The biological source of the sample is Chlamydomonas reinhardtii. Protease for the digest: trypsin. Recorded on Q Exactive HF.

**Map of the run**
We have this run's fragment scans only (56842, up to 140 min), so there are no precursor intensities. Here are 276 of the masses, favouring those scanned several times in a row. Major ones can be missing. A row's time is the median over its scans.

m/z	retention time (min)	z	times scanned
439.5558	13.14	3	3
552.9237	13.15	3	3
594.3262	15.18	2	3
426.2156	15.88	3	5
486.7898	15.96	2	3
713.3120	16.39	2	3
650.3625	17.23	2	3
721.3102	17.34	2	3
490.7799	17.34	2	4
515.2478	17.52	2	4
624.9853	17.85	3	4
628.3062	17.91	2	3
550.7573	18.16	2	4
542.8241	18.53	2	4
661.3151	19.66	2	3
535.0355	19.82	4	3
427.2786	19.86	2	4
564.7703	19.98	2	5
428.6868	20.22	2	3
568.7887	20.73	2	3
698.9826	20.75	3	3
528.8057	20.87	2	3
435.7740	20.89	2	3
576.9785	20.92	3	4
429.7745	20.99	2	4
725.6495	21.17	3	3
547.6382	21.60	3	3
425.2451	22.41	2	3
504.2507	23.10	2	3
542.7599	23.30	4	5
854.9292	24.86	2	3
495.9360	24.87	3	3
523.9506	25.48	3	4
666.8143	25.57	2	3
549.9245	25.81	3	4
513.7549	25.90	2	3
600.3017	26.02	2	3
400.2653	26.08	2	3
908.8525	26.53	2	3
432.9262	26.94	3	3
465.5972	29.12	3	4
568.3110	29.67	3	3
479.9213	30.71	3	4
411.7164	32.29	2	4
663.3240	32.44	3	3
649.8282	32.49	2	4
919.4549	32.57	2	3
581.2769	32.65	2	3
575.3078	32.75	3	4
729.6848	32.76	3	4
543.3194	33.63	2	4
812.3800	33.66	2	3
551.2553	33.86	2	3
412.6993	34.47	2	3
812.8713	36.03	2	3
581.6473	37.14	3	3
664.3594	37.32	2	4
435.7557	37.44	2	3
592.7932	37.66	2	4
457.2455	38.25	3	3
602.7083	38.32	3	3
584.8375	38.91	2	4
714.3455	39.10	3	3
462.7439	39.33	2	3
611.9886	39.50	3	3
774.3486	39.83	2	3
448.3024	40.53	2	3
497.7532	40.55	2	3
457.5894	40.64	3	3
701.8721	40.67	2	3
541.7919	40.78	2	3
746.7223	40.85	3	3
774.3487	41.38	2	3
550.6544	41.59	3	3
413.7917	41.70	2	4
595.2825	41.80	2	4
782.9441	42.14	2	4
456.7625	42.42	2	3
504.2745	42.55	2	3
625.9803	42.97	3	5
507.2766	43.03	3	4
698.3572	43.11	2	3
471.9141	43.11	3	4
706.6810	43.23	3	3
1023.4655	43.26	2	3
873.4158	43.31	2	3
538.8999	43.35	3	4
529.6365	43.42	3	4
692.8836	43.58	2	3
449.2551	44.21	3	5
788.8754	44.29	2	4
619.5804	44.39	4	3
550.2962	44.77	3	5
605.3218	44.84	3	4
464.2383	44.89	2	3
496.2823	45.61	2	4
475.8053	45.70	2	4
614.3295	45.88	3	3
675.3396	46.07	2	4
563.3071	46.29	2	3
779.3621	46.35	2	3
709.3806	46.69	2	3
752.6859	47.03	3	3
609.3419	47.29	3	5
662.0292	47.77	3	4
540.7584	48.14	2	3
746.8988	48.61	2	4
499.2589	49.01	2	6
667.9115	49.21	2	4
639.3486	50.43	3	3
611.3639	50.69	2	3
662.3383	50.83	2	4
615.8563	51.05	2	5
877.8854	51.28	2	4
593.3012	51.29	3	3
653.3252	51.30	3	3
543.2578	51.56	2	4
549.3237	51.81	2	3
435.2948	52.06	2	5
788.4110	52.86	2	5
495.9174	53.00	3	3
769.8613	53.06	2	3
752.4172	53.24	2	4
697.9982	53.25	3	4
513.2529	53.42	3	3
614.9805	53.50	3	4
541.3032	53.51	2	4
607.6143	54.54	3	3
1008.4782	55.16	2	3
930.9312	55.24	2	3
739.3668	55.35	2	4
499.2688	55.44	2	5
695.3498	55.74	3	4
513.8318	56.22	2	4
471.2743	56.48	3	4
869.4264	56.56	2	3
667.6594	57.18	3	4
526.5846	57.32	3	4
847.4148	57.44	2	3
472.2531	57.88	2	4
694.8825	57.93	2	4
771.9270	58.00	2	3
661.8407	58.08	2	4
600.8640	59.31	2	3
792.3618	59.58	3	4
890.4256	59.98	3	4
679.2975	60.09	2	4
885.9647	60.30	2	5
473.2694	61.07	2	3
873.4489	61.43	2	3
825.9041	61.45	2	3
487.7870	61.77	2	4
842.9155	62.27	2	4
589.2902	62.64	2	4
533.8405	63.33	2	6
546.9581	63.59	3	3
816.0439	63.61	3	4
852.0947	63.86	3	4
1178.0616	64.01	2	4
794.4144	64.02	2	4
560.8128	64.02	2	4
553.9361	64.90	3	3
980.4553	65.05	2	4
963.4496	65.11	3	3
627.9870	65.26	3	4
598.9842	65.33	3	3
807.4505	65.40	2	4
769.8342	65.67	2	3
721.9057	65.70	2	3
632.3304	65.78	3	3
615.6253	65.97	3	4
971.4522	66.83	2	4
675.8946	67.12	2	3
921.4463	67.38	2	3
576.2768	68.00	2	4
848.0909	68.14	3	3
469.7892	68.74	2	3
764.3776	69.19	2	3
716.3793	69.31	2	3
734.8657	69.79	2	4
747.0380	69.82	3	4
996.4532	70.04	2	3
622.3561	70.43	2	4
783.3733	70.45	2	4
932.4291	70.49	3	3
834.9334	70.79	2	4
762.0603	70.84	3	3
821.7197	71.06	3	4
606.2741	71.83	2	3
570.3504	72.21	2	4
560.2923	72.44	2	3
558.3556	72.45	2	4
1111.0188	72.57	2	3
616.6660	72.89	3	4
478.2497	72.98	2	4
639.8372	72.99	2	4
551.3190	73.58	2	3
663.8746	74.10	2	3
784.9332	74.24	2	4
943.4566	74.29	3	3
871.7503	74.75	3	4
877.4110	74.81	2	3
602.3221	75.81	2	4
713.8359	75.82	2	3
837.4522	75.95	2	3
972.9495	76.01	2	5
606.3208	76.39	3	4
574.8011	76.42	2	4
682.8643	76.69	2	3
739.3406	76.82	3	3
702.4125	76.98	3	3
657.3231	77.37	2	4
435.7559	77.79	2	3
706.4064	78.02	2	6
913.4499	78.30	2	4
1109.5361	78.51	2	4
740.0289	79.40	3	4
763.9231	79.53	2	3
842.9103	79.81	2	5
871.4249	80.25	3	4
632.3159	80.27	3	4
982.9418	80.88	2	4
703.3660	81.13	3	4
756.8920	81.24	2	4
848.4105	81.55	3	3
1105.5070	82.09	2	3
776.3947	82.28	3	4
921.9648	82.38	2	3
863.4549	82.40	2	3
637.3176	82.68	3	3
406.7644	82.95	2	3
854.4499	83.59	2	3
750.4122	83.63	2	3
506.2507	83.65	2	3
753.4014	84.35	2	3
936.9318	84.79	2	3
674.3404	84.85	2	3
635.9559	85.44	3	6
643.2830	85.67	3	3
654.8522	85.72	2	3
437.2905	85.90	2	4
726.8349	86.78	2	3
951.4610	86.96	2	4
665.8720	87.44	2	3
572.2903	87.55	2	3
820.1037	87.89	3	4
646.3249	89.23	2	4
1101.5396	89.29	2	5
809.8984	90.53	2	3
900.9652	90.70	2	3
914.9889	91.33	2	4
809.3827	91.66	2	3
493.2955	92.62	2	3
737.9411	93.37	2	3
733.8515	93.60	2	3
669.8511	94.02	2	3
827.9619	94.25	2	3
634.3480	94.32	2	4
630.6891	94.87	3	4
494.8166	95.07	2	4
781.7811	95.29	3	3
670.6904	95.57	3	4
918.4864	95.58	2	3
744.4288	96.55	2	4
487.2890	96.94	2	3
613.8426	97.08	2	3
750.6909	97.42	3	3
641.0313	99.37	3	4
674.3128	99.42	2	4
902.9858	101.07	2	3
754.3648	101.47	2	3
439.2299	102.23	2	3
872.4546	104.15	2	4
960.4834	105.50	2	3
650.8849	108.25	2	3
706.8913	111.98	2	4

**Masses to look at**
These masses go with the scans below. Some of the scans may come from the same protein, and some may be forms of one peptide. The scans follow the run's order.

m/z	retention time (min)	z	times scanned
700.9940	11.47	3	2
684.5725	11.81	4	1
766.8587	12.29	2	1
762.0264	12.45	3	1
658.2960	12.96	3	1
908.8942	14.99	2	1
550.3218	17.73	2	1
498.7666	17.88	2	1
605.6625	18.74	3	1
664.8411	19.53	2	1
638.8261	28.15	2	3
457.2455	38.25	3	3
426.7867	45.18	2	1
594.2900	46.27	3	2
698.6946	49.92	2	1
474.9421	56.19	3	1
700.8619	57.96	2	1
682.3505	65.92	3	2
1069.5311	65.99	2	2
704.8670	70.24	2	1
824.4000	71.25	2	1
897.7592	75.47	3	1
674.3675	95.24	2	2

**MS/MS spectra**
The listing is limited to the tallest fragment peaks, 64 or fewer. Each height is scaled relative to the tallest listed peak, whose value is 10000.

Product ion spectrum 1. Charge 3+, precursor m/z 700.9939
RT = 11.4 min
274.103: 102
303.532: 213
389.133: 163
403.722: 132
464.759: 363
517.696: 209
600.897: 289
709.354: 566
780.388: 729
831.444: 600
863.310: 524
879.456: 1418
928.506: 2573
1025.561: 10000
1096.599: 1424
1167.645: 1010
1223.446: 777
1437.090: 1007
Top candidate: SGEDSSNDAAAAPPAEKADAVK, highly likely, 90%
From: HTH La-type RNA-binding domain-containing protein (CHLRE_10g441200v5, A0A2K3DAI3)
What each peak is: 274.103 [b3], 389.133 [b4], 464.759 [y9^2], 831.444 [y8], 863.310 [b9], 928.506 [y9], 1025.561 [y10], 1096.599 [y11], 1167.645 [y12]

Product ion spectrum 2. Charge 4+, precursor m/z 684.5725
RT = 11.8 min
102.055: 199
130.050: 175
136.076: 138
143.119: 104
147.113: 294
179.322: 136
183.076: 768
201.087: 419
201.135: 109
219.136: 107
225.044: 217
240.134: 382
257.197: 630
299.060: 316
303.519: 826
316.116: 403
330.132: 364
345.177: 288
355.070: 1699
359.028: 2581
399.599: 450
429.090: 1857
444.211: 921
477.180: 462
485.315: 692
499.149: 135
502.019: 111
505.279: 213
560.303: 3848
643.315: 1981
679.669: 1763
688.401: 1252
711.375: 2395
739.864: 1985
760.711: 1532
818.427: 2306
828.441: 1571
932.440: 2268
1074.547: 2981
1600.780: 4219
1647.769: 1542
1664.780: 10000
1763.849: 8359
Top candidate: [+42.0106]-SAEDEKAQAVADEKM[+15.9949]QEEKPNTTK, highly likely, 90%
From: DEK-C domain-containing protein (CHLRE_12g513150v5, A8JH97)
What each peak is: 102.055 [a1], 130.050 [b1], 147.113 [y1], 183.076 [b2-H2O], 201.087 [b2], 316.116 [int AED], 330.132 [b3], 444.211 [int DEKA], 560.303 [y5], 688.401 [y6], 739.864 [y12^2], 1074.547 [y9], 1600.780 [y14-CH4SO], 1647.769 [y14-NH3], 1664.780 [y14], 1763.849 [y15]

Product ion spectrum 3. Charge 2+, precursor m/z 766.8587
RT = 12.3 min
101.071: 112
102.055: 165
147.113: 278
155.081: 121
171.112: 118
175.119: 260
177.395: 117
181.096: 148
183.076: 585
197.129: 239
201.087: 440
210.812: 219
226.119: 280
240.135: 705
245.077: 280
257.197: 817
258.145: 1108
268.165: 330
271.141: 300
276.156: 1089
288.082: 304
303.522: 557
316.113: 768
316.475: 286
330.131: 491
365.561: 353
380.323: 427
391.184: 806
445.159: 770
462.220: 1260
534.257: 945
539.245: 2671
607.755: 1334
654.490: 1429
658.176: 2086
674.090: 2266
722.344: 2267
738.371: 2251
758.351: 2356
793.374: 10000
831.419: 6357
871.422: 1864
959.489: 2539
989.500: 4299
Relative to scan 2, the neutral mass is about 1202.56 Da lighter. Recurring here: that scan's b2, b3 and y1. Moved by the same mass: that scan's y14 to 462.220 (y4 here).
Top candidate: [+42.0106]-SAEDEKAQAVADEK, almost certain, 99%
From: DEK-C domain-containing protein (CHLRE_12g513150v5, A8JH97)
What each peak is: 101.071 [immonium Q], 102.055 [a1], 147.113 [y1], 183.076 [b2-H2O], 201.087 [b2], 258.145 [y2-H2O], 271.141 [int AQA], 276.156 [y2], 316.113 [int AED], 330.131 [b3], 391.184 [y3], 445.159 [b4], 462.220 [y4], 758.351 [p-NH3^2], 831.419 [y8]

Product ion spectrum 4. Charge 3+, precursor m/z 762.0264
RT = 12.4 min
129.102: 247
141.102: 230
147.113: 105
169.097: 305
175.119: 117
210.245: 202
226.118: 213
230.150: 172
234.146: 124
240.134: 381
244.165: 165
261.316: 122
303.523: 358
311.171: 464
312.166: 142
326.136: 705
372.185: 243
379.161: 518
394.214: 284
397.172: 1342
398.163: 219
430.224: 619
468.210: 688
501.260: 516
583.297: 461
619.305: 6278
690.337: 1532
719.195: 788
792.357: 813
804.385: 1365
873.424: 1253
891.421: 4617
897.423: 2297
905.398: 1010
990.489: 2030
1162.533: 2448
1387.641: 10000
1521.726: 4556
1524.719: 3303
Top candidate: [+27.9949]-EAPAAATKEPQGDVSNAPSNSSK, highly likely, 85%; else anything else, less likely, 15%
From: HTH La-type RNA-binding domain-containing protein (CHLRE_10g441200v5, A0A2K3DAI3)
What each peak is: 129.102 [y1-H2O], 141.102 [int AP-CO], 147.113 [y1], 169.097 [int AP], 226.118 [int PQ], 230.150 [int TK], 234.146 [y2], 240.134 [int APA], 311.171 [int APAA], 326.136 [b3], 372.185 [int VSNA], 379.161 [b4-H2O], 397.172 [b4], 468.210 [b5], 619.305 [y6], 690.337 [y7], 804.385 [y8], 873.424 [y17^2], 891.421 [y9], 897.423 [b9], 990.489 [y10], 1162.533 [y12], 1387.641 [y14]

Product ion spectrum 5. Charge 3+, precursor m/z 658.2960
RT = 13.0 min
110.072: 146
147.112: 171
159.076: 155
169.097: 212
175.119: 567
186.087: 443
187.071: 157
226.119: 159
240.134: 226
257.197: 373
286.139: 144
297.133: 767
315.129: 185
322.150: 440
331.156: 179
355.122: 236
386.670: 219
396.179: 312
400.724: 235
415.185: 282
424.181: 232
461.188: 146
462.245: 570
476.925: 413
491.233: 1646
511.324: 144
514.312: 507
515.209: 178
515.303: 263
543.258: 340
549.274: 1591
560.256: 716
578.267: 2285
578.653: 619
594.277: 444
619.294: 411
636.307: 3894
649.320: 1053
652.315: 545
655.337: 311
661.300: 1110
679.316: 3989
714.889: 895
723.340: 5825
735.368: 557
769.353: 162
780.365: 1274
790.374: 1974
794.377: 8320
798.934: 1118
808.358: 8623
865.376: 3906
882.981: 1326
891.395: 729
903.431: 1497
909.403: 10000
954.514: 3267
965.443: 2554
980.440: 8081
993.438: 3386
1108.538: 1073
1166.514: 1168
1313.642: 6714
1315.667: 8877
Top candidate: RGNYSTEGQADASSSWTR, almost certain, 99%
From: HTH La-type RNA-binding domain-containing protein (CHLRE_10g441200v5, A0A2K3DAI3)
What each peak is: 159.076 [int AS], 175.119 [y1], 186.087 [int GQ], 187.071 [int EG], 315.129 [int EGQ], 331.156 [b6-H2O^2], 462.245 [y3], 491.233 [b4], 549.274 [y4], 560.256 [b5-H2O], 578.267 [b5], 636.307 [y5], 661.300 [b6-H2O], 679.316 [b6], 723.340 [y6], 780.365 [a7], 794.377 [y7], 808.358 [b7], 865.376 [b8], 891.395 [y8-H2O], 909.403 [y8], 965.443 [a9], 980.440 [y9], 993.438 [b9]

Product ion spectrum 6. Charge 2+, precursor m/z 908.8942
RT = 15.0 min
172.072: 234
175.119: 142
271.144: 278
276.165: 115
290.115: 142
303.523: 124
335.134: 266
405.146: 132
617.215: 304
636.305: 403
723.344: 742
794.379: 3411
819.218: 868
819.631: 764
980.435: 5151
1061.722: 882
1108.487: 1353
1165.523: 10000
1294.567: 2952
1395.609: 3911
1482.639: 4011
Relative to scan 5, the neutral mass is about 156.09 Da lighter. Shared peaks include that scan's y1, y5, y6, y7 and y9. Shifted by that mass: scan 5's b4 to 335.134 (b3 here).
Top candidate: GNYSTEGQADASSSWTR, almost certain, 99%
From: HTH La-type RNA-binding domain-containing protein (CHLRE_10g441200v5, A0A2K3DAI3)
What each peak is: 172.072 [b2], 175.119 [y1], 276.165 [y2], 335.134 [b3], 405.146 [b4-NH3], 636.305 [y5], 723.344 [y6], 794.379 [y7], 980.435 [y9], 1108.487 [y10], 1165.523 [y11], 1294.567 [y12], 1395.609 [y13], 1482.639 [y14]

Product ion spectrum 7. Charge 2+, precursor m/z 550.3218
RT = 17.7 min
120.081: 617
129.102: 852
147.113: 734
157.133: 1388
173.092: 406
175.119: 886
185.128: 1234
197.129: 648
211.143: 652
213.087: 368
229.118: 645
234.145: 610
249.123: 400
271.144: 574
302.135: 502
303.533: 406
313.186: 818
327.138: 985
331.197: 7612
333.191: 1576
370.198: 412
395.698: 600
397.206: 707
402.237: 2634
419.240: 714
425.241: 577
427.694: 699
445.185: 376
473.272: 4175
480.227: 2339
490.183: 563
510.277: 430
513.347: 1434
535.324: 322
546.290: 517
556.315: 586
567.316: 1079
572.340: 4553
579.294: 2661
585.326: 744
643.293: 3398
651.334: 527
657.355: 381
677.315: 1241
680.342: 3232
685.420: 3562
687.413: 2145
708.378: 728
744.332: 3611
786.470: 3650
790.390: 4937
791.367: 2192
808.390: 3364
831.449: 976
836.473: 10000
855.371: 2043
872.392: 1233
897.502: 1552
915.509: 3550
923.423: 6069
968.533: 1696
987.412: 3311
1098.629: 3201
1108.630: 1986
Top candidate: LAETLVAAPSK, almost certain, 99%
From: Uncharacterized protein (CHLRE_12g494750v5, A8JDN4)
What each peak is: 129.102 [y1-H2O], 147.113 [y1], 157.133 [a2], 185.128 [b2], 234.145 [y2], 302.135 [int AET], 313.186 [y3-H2O], 331.197 [y3], 397.206 [b4-H2O], 402.237 [y4], 473.272 [y5], 572.340 [y6], 685.420 [y7], 786.470 [y8], 897.502 [y9-H2O], 915.509 [y9], 968.533 [y10-H2O]

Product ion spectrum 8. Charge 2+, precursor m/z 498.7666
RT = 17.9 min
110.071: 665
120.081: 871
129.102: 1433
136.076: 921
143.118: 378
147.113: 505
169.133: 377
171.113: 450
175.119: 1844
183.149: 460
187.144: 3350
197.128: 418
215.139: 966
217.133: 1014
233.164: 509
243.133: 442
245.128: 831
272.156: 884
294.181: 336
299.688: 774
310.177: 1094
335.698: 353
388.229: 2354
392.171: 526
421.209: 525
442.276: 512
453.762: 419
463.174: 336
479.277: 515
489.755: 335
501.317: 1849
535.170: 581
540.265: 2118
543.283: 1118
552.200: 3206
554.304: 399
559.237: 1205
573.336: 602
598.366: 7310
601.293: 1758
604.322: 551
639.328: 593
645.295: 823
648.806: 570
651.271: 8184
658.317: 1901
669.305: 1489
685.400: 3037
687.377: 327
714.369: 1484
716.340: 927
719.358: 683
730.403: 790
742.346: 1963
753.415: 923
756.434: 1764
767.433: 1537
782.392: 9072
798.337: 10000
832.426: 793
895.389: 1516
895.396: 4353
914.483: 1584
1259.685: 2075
Top candidate: TLLETEYK, almost certain, 99%
From: HTH La-type RNA-binding domain-containing protein (CHLRE_10g441200v5, A0A2K3DAI3)
What each peak is: 129.102 [y1-H2O], 136.076 [immonium Y], 147.113 [y1], 187.144 [a2], 197.128 [b2-H2O], 215.139 [b2], 310.177 [y2], 421.209 [y3-H2O], 489.755 [p-H2O^2], 540.265 [y4], 669.305 [y5], 782.392 [y6]
Likely co-fragmented peptide: FLKPSPAASPIVNR (3+, m/z 499.62): 175.119 [y1], 388.229 [y3], 501.317 [y4], 573.336 [b5], 598.366 [y5], 685.400 [y6], 756.434 [y7]

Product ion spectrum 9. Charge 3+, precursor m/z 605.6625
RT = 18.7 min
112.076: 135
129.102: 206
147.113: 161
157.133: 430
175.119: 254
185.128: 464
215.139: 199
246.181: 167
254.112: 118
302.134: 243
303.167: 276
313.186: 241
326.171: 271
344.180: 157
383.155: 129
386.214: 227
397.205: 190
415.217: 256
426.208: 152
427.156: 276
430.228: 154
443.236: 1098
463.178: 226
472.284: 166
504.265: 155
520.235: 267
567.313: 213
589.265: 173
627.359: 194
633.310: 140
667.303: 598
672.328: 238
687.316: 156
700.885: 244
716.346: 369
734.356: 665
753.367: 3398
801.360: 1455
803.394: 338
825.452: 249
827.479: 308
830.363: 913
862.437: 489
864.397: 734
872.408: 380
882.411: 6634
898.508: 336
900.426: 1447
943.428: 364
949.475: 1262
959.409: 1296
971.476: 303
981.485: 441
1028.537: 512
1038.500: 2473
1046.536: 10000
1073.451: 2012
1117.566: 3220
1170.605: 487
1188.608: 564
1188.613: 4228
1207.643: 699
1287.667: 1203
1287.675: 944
Relative to scan 7, this peptide measures about 715.34 Da heavier. The peaks in common include that scan's b2 and y1. Moved by the same mass: that scan's y2 to 949.475 (y8 here), y3 to 1046.536 (y9 here), y4 to 1117.566 (y10 here), y5 to 1188.613 (y11 here), y6 to 1287.675 (y12 here).
Top candidate: LAETLVAAPSKTEEEVK, almost certain, 99%
From: Uncharacterized protein (CHLRE_12g494750v5, A8JDN4)
What each peak is: 129.102 [y1-H2O], 147.113 [y1], 157.133 [a2], 185.128 [b2], 215.139 [int TL], 246.181 [y2], 302.134 [int AET], 313.186 [int PSK], 326.171 [int ETL-H2O], 344.180 [int ETL], 397.205 [b4-H2O], 415.217 [b4], 504.265 [y4], 633.310 [y5], 700.885 [y13^2], 716.346 [y6-H2O], 734.356 [y6], 949.475 [y8], 1046.536 [y9], 1117.566 [y10], 1170.605 [y11-H2O], 1188.613 [y11], 1287.675 [y12]

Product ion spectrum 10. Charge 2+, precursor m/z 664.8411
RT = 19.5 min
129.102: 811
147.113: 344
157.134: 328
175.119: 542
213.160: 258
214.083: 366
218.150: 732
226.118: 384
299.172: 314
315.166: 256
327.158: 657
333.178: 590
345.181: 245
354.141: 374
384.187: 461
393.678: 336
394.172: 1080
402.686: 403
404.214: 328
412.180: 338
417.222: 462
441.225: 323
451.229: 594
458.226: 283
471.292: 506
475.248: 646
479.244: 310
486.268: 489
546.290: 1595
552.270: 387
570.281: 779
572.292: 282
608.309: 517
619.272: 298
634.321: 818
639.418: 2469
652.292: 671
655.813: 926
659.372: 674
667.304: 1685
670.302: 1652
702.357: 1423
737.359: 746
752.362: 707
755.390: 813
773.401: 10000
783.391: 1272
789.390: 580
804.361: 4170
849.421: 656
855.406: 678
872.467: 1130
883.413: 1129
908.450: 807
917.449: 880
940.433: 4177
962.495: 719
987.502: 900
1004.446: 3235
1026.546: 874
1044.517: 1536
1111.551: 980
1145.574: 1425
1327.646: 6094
Top candidate: [-17.0265]-QLSDKDLAAADAK, highly likely, 90%
From: DEK-C domain-containing protein (CHLRE_12g513150v5, A8JH97)
What each peak is: 129.102 [y1-H2O], 147.113 [y1], 218.150 [y2], 315.166 [y3-H2O], 333.178 [y3], 404.214 [y4], 458.226 [y5-NH3], 475.248 [y5], 546.290 [y6], 652.292 [b6-H2O], 659.372 [y7], 670.302 [b6], 755.390 [a7], 783.391 [b7], 908.450 [b9-NH3]

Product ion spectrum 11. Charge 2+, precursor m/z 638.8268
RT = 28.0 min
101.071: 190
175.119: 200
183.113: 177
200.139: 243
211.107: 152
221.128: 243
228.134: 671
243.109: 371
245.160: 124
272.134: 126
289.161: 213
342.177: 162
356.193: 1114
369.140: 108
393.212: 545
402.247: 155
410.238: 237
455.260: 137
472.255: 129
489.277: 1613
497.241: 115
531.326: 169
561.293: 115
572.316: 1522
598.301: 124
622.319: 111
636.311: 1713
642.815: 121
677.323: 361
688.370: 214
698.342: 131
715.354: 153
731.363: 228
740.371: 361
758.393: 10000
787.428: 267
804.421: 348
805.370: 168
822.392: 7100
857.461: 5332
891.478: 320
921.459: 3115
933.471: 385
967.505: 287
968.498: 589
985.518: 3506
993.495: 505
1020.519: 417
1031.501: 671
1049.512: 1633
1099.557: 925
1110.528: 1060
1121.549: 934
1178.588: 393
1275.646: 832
Top candidate: LNQVWM[+15.9949]SINR, almost certain, 99%
From: cytochrome-c oxidase (cox2b, Q9AU02)
What each peak is: 101.071 [immonium Q], 175.119 [y1], 200.139 [a2], 211.107 [b2-NH3], 228.134 [b2], 272.134 [y2-NH3], 289.161 [y2], 342.177 [int NQV], 356.193 [b3], 402.247 [y3], 455.260 [b4], 472.255 [y4-NH3], 489.277 [y4], 572.316 [y5-CH4SO], 636.311 [y5], 758.393 [y6-CH4SO], 805.370 [y6-NH3], 822.392 [y6], 857.461 [y7-CH4SO], 921.459 [y7], 985.518 [y8-CH4SO], 1031.501 [y8-H2O], 1049.512 [y8], 1099.557 [y9-CH4SO]

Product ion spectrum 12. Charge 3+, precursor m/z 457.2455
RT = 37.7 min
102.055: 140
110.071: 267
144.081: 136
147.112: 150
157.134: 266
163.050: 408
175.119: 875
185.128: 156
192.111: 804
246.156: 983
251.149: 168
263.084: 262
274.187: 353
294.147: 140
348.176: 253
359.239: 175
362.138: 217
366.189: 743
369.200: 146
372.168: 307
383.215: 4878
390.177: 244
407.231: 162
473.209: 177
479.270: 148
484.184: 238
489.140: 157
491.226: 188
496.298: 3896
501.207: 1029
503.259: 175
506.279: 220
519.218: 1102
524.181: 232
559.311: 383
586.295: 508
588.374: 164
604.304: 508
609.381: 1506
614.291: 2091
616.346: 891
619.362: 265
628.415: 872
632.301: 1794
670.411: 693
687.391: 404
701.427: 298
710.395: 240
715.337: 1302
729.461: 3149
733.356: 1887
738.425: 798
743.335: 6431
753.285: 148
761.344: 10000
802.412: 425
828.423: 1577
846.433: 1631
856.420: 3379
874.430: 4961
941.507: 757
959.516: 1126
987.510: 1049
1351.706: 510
Top candidate: FPKDSGLEIHAR, more likely than not, 65%; else FPKDSGELIHAR, less likely, 15%; else anything else, less likely, 20%
From: HTH La-type RNA-binding domain-containing protein (CHLRE_10g441200v5, A0A2K3DAI3), if the peptide is right
What each peak is for the leading candidate: 102.055 [immonium E], 110.071 [immonium H], 175.119 [y1], 192.111 [y3^2], 246.156 [y2], 366.189 [y3-NH3], 383.215 [y3], 479.270 [y4-NH3], 496.298 [y4], 614.291 [b6-H2O], 632.301 [b6], 738.425 [y6], 846.433 [a8], 856.420 [b8-H2O], 874.430 [b8], 959.516 [a9], 987.510 [b9]

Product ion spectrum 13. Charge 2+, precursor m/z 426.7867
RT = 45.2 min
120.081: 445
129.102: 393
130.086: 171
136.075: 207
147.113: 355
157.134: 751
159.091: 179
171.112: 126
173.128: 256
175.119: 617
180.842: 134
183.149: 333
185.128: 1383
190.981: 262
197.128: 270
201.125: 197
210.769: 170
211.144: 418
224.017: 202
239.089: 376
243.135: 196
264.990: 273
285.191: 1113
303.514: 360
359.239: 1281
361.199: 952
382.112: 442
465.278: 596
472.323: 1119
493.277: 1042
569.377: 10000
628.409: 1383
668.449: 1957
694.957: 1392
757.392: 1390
Top candidate: ALVPLLAR, almost certain, 99%
From: Acyl-coenzyme A oxidase (CHLRE_11g467350v5, A0A2K3D821)
What each peak is: 157.134 [a2], 175.119 [y1], 183.149 [int PL-CO], 185.128 [b2], 197.128 [int VP], 211.144 [int PL], 285.191 [y5^2], 359.239 [y3], 472.323 [y4], 569.377 [y5], 668.449 [y6]

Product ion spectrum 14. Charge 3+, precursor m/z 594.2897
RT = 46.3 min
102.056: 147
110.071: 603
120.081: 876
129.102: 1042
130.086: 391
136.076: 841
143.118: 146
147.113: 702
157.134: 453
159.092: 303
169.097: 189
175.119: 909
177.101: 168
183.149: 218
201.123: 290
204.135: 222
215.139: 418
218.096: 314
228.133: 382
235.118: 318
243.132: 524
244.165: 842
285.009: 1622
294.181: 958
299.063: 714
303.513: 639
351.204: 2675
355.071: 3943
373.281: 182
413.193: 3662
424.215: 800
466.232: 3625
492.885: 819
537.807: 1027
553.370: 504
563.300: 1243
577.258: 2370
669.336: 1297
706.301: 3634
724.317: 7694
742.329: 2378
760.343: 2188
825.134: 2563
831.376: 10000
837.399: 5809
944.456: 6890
Top candidate: FQHPSYALLEEN[+0.9840]GFK, almost certain, 99%
From: HTH La-type RNA-binding domain-containing protein (CHLRE_10g441200v5, A0A2K3DAI3)
What each peak is: 102.056 [immonium E], 110.071 [immonium H], 120.081 [immonium F], 129.102 [y1-H2O], 130.086 [y1-NH3], 136.076 [immonium Y], 147.113 [y1], 215.139 [int LE-CO], 235.118 [int HP], 243.132 [int LE], 294.181 [y2], 351.204 [y3], 413.193 [b3], 466.232 [y4], 577.258 [y5-H2O], 706.301 [y6-H2O], 724.317 [y6], 742.329 [b6-H2O], 760.343 [b6], 831.376 [b7], 837.399 [y7], 944.456 [b8]

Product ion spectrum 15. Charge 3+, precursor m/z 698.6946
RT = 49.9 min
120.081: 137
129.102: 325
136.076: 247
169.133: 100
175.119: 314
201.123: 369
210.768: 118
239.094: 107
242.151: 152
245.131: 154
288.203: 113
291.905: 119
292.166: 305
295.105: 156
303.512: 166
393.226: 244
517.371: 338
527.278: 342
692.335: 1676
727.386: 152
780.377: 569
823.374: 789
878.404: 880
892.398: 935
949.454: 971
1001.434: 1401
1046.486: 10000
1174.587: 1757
Top candidate: TVLMAAGLYKPAADSPDFAR, highly likely, 90%
From: Uncharacterized protein (CHLRE_12g494750v5, A8JDN4)
What each peak is: 120.081 [immonium F], 136.076 [immonium Y], 175.119 [y1], 201.123 [b2], 242.151 [int AGL], 245.131 [int LM], 292.166 [int YK], 393.226 [y3], 692.335 [y6], 878.404 [y8], 1046.486 [y10], 1174.587 [y11]

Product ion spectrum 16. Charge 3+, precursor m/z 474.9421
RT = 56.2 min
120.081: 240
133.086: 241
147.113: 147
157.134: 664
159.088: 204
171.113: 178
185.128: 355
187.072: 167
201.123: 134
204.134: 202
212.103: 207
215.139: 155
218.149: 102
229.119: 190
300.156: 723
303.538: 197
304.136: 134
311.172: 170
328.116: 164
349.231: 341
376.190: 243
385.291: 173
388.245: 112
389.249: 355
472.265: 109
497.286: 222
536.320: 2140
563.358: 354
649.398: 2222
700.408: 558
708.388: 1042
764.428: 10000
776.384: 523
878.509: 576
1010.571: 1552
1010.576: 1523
Top candidate: LGEIPNVHFLVGK, almost certain, 99%
From: DEK-C domain-containing protein (CHLRE_12g513150v5, A8JH97)
What each peak is: 120.081 [immonium F], 147.113 [y1], 171.113 [b2], 204.134 [y2], 300.156 [b3], 497.286 [y9-NH3^2], 563.358 [y5], 700.408 [y6], 1010.576 [y9]

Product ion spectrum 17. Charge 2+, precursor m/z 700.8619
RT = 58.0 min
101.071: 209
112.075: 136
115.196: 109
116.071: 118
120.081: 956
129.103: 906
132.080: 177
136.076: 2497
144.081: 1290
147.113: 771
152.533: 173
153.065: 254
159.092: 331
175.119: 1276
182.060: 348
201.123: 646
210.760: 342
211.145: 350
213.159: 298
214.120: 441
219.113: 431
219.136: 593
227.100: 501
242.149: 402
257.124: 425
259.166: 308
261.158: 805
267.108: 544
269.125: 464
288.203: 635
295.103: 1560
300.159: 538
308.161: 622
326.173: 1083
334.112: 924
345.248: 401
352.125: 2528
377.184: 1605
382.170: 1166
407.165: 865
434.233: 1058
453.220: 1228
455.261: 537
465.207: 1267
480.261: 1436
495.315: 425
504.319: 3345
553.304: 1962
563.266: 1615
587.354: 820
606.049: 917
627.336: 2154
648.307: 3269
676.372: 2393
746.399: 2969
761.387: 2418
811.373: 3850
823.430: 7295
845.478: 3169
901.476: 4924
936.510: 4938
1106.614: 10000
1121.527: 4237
Top candidate: [+27.9949]-EHGLIFLETSAR, more likely than not, 75%; else anything else, less likely, 25%
From: GTP-binding protein YPTC4 (YPTC4, Q39570), if the peptide is right
What each peak is: 120.081 [immonium F], 175.119 [y1], 267.108 [a2], 295.103 [b2], 334.112 [b3-H2O], 352.125 [b3], 434.233 [y4], 465.207 [b4], 676.372 [y6], 823.430 [y7], 936.510 [y8], 1106.614 [y10]

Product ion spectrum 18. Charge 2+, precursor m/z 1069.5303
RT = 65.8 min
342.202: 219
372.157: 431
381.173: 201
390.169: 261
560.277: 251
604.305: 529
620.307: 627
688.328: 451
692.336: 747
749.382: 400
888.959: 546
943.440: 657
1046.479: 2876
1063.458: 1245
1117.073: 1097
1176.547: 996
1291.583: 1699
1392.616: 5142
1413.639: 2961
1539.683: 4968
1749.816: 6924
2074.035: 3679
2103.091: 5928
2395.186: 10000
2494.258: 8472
Top candidate: [+27.9949]-TVLM[+15.9949]AAGLYKPAADSPDFAR, less likely, 35%; else anything else, more likely than not, 65%
From: Uncharacterized protein (CHLRE_12g494750v5, A8JDN4), if the peptide is right
What each peak is: 342.202 [b3], 560.277 [b5], 688.328 [b7], 692.336 [y6], 1046.479 [y10]

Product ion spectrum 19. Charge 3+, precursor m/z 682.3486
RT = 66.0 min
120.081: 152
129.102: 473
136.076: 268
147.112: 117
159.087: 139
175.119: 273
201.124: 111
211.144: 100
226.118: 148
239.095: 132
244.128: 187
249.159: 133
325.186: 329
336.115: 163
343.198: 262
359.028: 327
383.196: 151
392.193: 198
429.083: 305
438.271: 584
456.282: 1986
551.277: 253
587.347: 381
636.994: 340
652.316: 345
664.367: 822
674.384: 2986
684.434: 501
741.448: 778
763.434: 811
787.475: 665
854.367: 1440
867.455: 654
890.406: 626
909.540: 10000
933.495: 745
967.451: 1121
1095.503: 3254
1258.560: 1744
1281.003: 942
Top candidate: [-17.0265]-QAEQERELQYISTTLPR, almost certain, 99%
From: Uncharacterized protein (CHLRE_17g712400v5, A0A2K3CPQ6)
What each peak is: 136.076 [immonium Y], 175.119 [y1], 587.347 [y5], 674.384 [y6], 787.475 [y7], 854.367 [b7], 867.455 [y14^2], 933.495 [y8-NH3], 967.451 [b8], 1095.503 [b9], 1258.560 [b10]

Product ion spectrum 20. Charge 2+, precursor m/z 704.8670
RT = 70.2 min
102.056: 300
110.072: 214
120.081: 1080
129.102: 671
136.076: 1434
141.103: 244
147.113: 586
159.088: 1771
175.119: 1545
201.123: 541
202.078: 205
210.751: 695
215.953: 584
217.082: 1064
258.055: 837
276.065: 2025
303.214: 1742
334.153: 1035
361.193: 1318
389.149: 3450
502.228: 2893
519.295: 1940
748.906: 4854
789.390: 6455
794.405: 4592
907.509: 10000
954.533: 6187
Top candidate: [+27.9949]-SC[+57.0215]LLLQFTDKR, highly likely, 90%
From: GTP-binding protein YPTC4 (YPTC4, Q39570)
What each peak is: 120.081 [immonium F], 175.119 [y1], 217.082 [int TD], 258.055 [b2-H2O], 276.065 [b2], 303.214 [y2], 389.149 [b3], 502.228 [b4], 519.295 [y4], 794.405 [y6], 907.509 [y7]

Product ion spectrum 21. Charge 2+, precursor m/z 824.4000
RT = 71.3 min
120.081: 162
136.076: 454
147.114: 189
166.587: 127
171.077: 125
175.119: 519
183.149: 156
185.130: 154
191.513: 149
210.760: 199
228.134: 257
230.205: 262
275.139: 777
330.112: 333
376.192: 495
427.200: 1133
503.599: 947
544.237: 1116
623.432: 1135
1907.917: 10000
Top candidate: no confident match

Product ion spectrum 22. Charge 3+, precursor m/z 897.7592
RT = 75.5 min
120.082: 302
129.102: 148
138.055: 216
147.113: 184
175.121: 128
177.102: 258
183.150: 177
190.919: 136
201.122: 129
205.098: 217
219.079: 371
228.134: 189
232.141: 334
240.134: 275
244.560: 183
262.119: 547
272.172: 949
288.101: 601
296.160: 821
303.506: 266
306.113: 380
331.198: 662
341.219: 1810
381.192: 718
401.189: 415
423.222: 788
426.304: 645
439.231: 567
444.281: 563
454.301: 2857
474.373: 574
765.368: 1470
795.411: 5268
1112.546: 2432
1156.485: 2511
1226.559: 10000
Top candidate: GFGFITFADPAAAQAAC[+57.0215]AEPHTIDGR, about even, 60%; else anything else, about even, 40%
From: RRM domain-containing protein (CHLRE_12g560300v5, A0A2K3D5I3), if the peptide is right
What each peak is: 120.082 [immonium F], 175.121 [y1], 177.102 [a2], 205.098 [b2], 232.141 [y2], 240.134 [int PAA], 262.119 [b3], 439.231 [int PAAAQ], 795.411 [y7], 1226.559 [y11]

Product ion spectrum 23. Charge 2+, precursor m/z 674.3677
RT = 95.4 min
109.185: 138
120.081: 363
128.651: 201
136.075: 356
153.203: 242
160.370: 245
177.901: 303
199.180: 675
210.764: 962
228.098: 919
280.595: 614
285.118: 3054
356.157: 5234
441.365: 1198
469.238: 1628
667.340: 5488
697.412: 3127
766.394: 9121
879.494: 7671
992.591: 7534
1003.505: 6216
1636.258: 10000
Top candidate: [+27.9949]-GAAGALLVYDITR, more likely than not, 80%; else anything else, less likely, 20%
From: GTP-binding protein YPTC4 (YPTC4, Q39570), if the peptide is right
What each peak is: 136.075 [immonium Y], 228.098 [b3], 285.118 [b4], 356.157 [b5], 469.238 [b6], 667.340 [y5], 766.394 [y6], 879.494 [y7], 992.591 [y8]

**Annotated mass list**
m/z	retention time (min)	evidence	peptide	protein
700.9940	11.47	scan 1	SGEDSSNDAAAAPPAEKADAVK	HTH La-type RNA-binding domain-containing protein (A0A2K3DAI3)
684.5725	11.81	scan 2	[+42.0106]-SAEDEKAQAVADEKM[+15.9949]QEEKPNTTK	DEK-C domain-containing protein (A8JH97)
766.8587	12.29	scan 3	[+42.0106]-SAEDEKAQAVADEK	DEK-C domain-containing protein (A8JH97)
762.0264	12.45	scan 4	[+27.9949]-EAPAAATKEPQGDVSNAPSNSSK	HTH La-type RNA-binding domain-containing protein (A0A2K3DAI3)
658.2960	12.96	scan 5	RGNYSTEGQADASSSWTR	HTH La-type RNA-binding domain-containing protein (A0A2K3DAI3)
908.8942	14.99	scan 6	GNYSTEGQADASSSWTR	HTH La-type RNA-binding domain-containing protein (A0A2K3DAI3)
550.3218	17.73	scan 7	LAETLVAAPSK	Uncharacterized protein (A8JDN4)
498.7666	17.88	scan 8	TLLETEYK	HTH La-type RNA-binding domain-containing protein (A0A2K3DAI3)
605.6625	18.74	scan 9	LAETLVAAPSKTEEEVK	Uncharacterized protein (A8JDN4)
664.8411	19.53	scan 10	[-17.0265]-QLSDKDLAAADAK	DEK-C domain-containing protein (A8JH97)
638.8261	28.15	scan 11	LNQVWM[+15.9949]SINR	cox2b
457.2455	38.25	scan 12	FPKDSGLEIHAR (uncertain)	HTH La-type RNA-binding domain-containing protein (A0A2K3DAI3), if the peptide is right
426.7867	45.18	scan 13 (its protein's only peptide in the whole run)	ALVPLLAR	Acyl-coenzyme A oxidase (A0A2K3D821) (rests on one peptide)
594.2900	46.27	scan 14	FQHPSYALLEEN[+0.9840]GFK	HTH La-type RNA-binding domain-containing protein (A0A2K3DAI3)
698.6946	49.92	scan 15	TVLMAAGLYKPAADSPDFAR	Uncharacterized protein (A8JDN4)
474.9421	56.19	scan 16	LGEIPNVHFLVGK	DEK-C domain-containing protein (A8JH97)
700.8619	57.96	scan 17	[+27.9949]-EHGLIFLETSAR (uncertain)	YPTC4, if the peptide is right
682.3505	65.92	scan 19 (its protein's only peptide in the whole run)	[-17.0265]-QAEQERELQYISTTLPR	Uncharacterized protein (A0A2K3CPQ6) (rests on one peptide)
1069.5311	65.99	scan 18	[+27.9949]-TVLM[+15.9949]AAGLYKPAADSPDFAR (only a guess)	Uncharacterized protein (A8JDN4), if the peptide is right
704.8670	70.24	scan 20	[+27.9949]-SC[+57.0215]LLLQFTDKR	YPTC4
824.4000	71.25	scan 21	unknown	-
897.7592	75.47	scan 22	GFGFITFADPAAAQAAC[+57.0215]AEPHTIDGR (uncertain)	RRM domain-containing protein (A0A2K3D5I3), if the peptide is right
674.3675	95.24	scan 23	[+27.9949]-GAAGALLVYDITR (uncertain)	YPTC4, if the peptide is right

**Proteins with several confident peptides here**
- Scans 1, 4, 5, 6, 8 and 14: 6 peptides of HTH La-type RNA-binding domain-containing protein (CHLRE_10g441200v5, A0A2K3DAI3). These scans cover residues 50-71, 81-103, 275-292, 823-837 and 968-975 of its 1018 residues. Scan 12 may belong here too.
- Scans 2, 3, 10 and 16: 4 peptides of DEK-C domain-containing protein (CHLRE_12g513150v5, A8JH97). These scans cover residues 2-25, 78-90 and 186-198 of its 484 residues.
- Scans 7, 9 and 15: 3 peptides of Uncharacterized protein (CHLRE_12g494750v5, A8JDN4). These scans cover residues 84-100 and 140-159 of its 166 residues. Scan 18 may belong here too.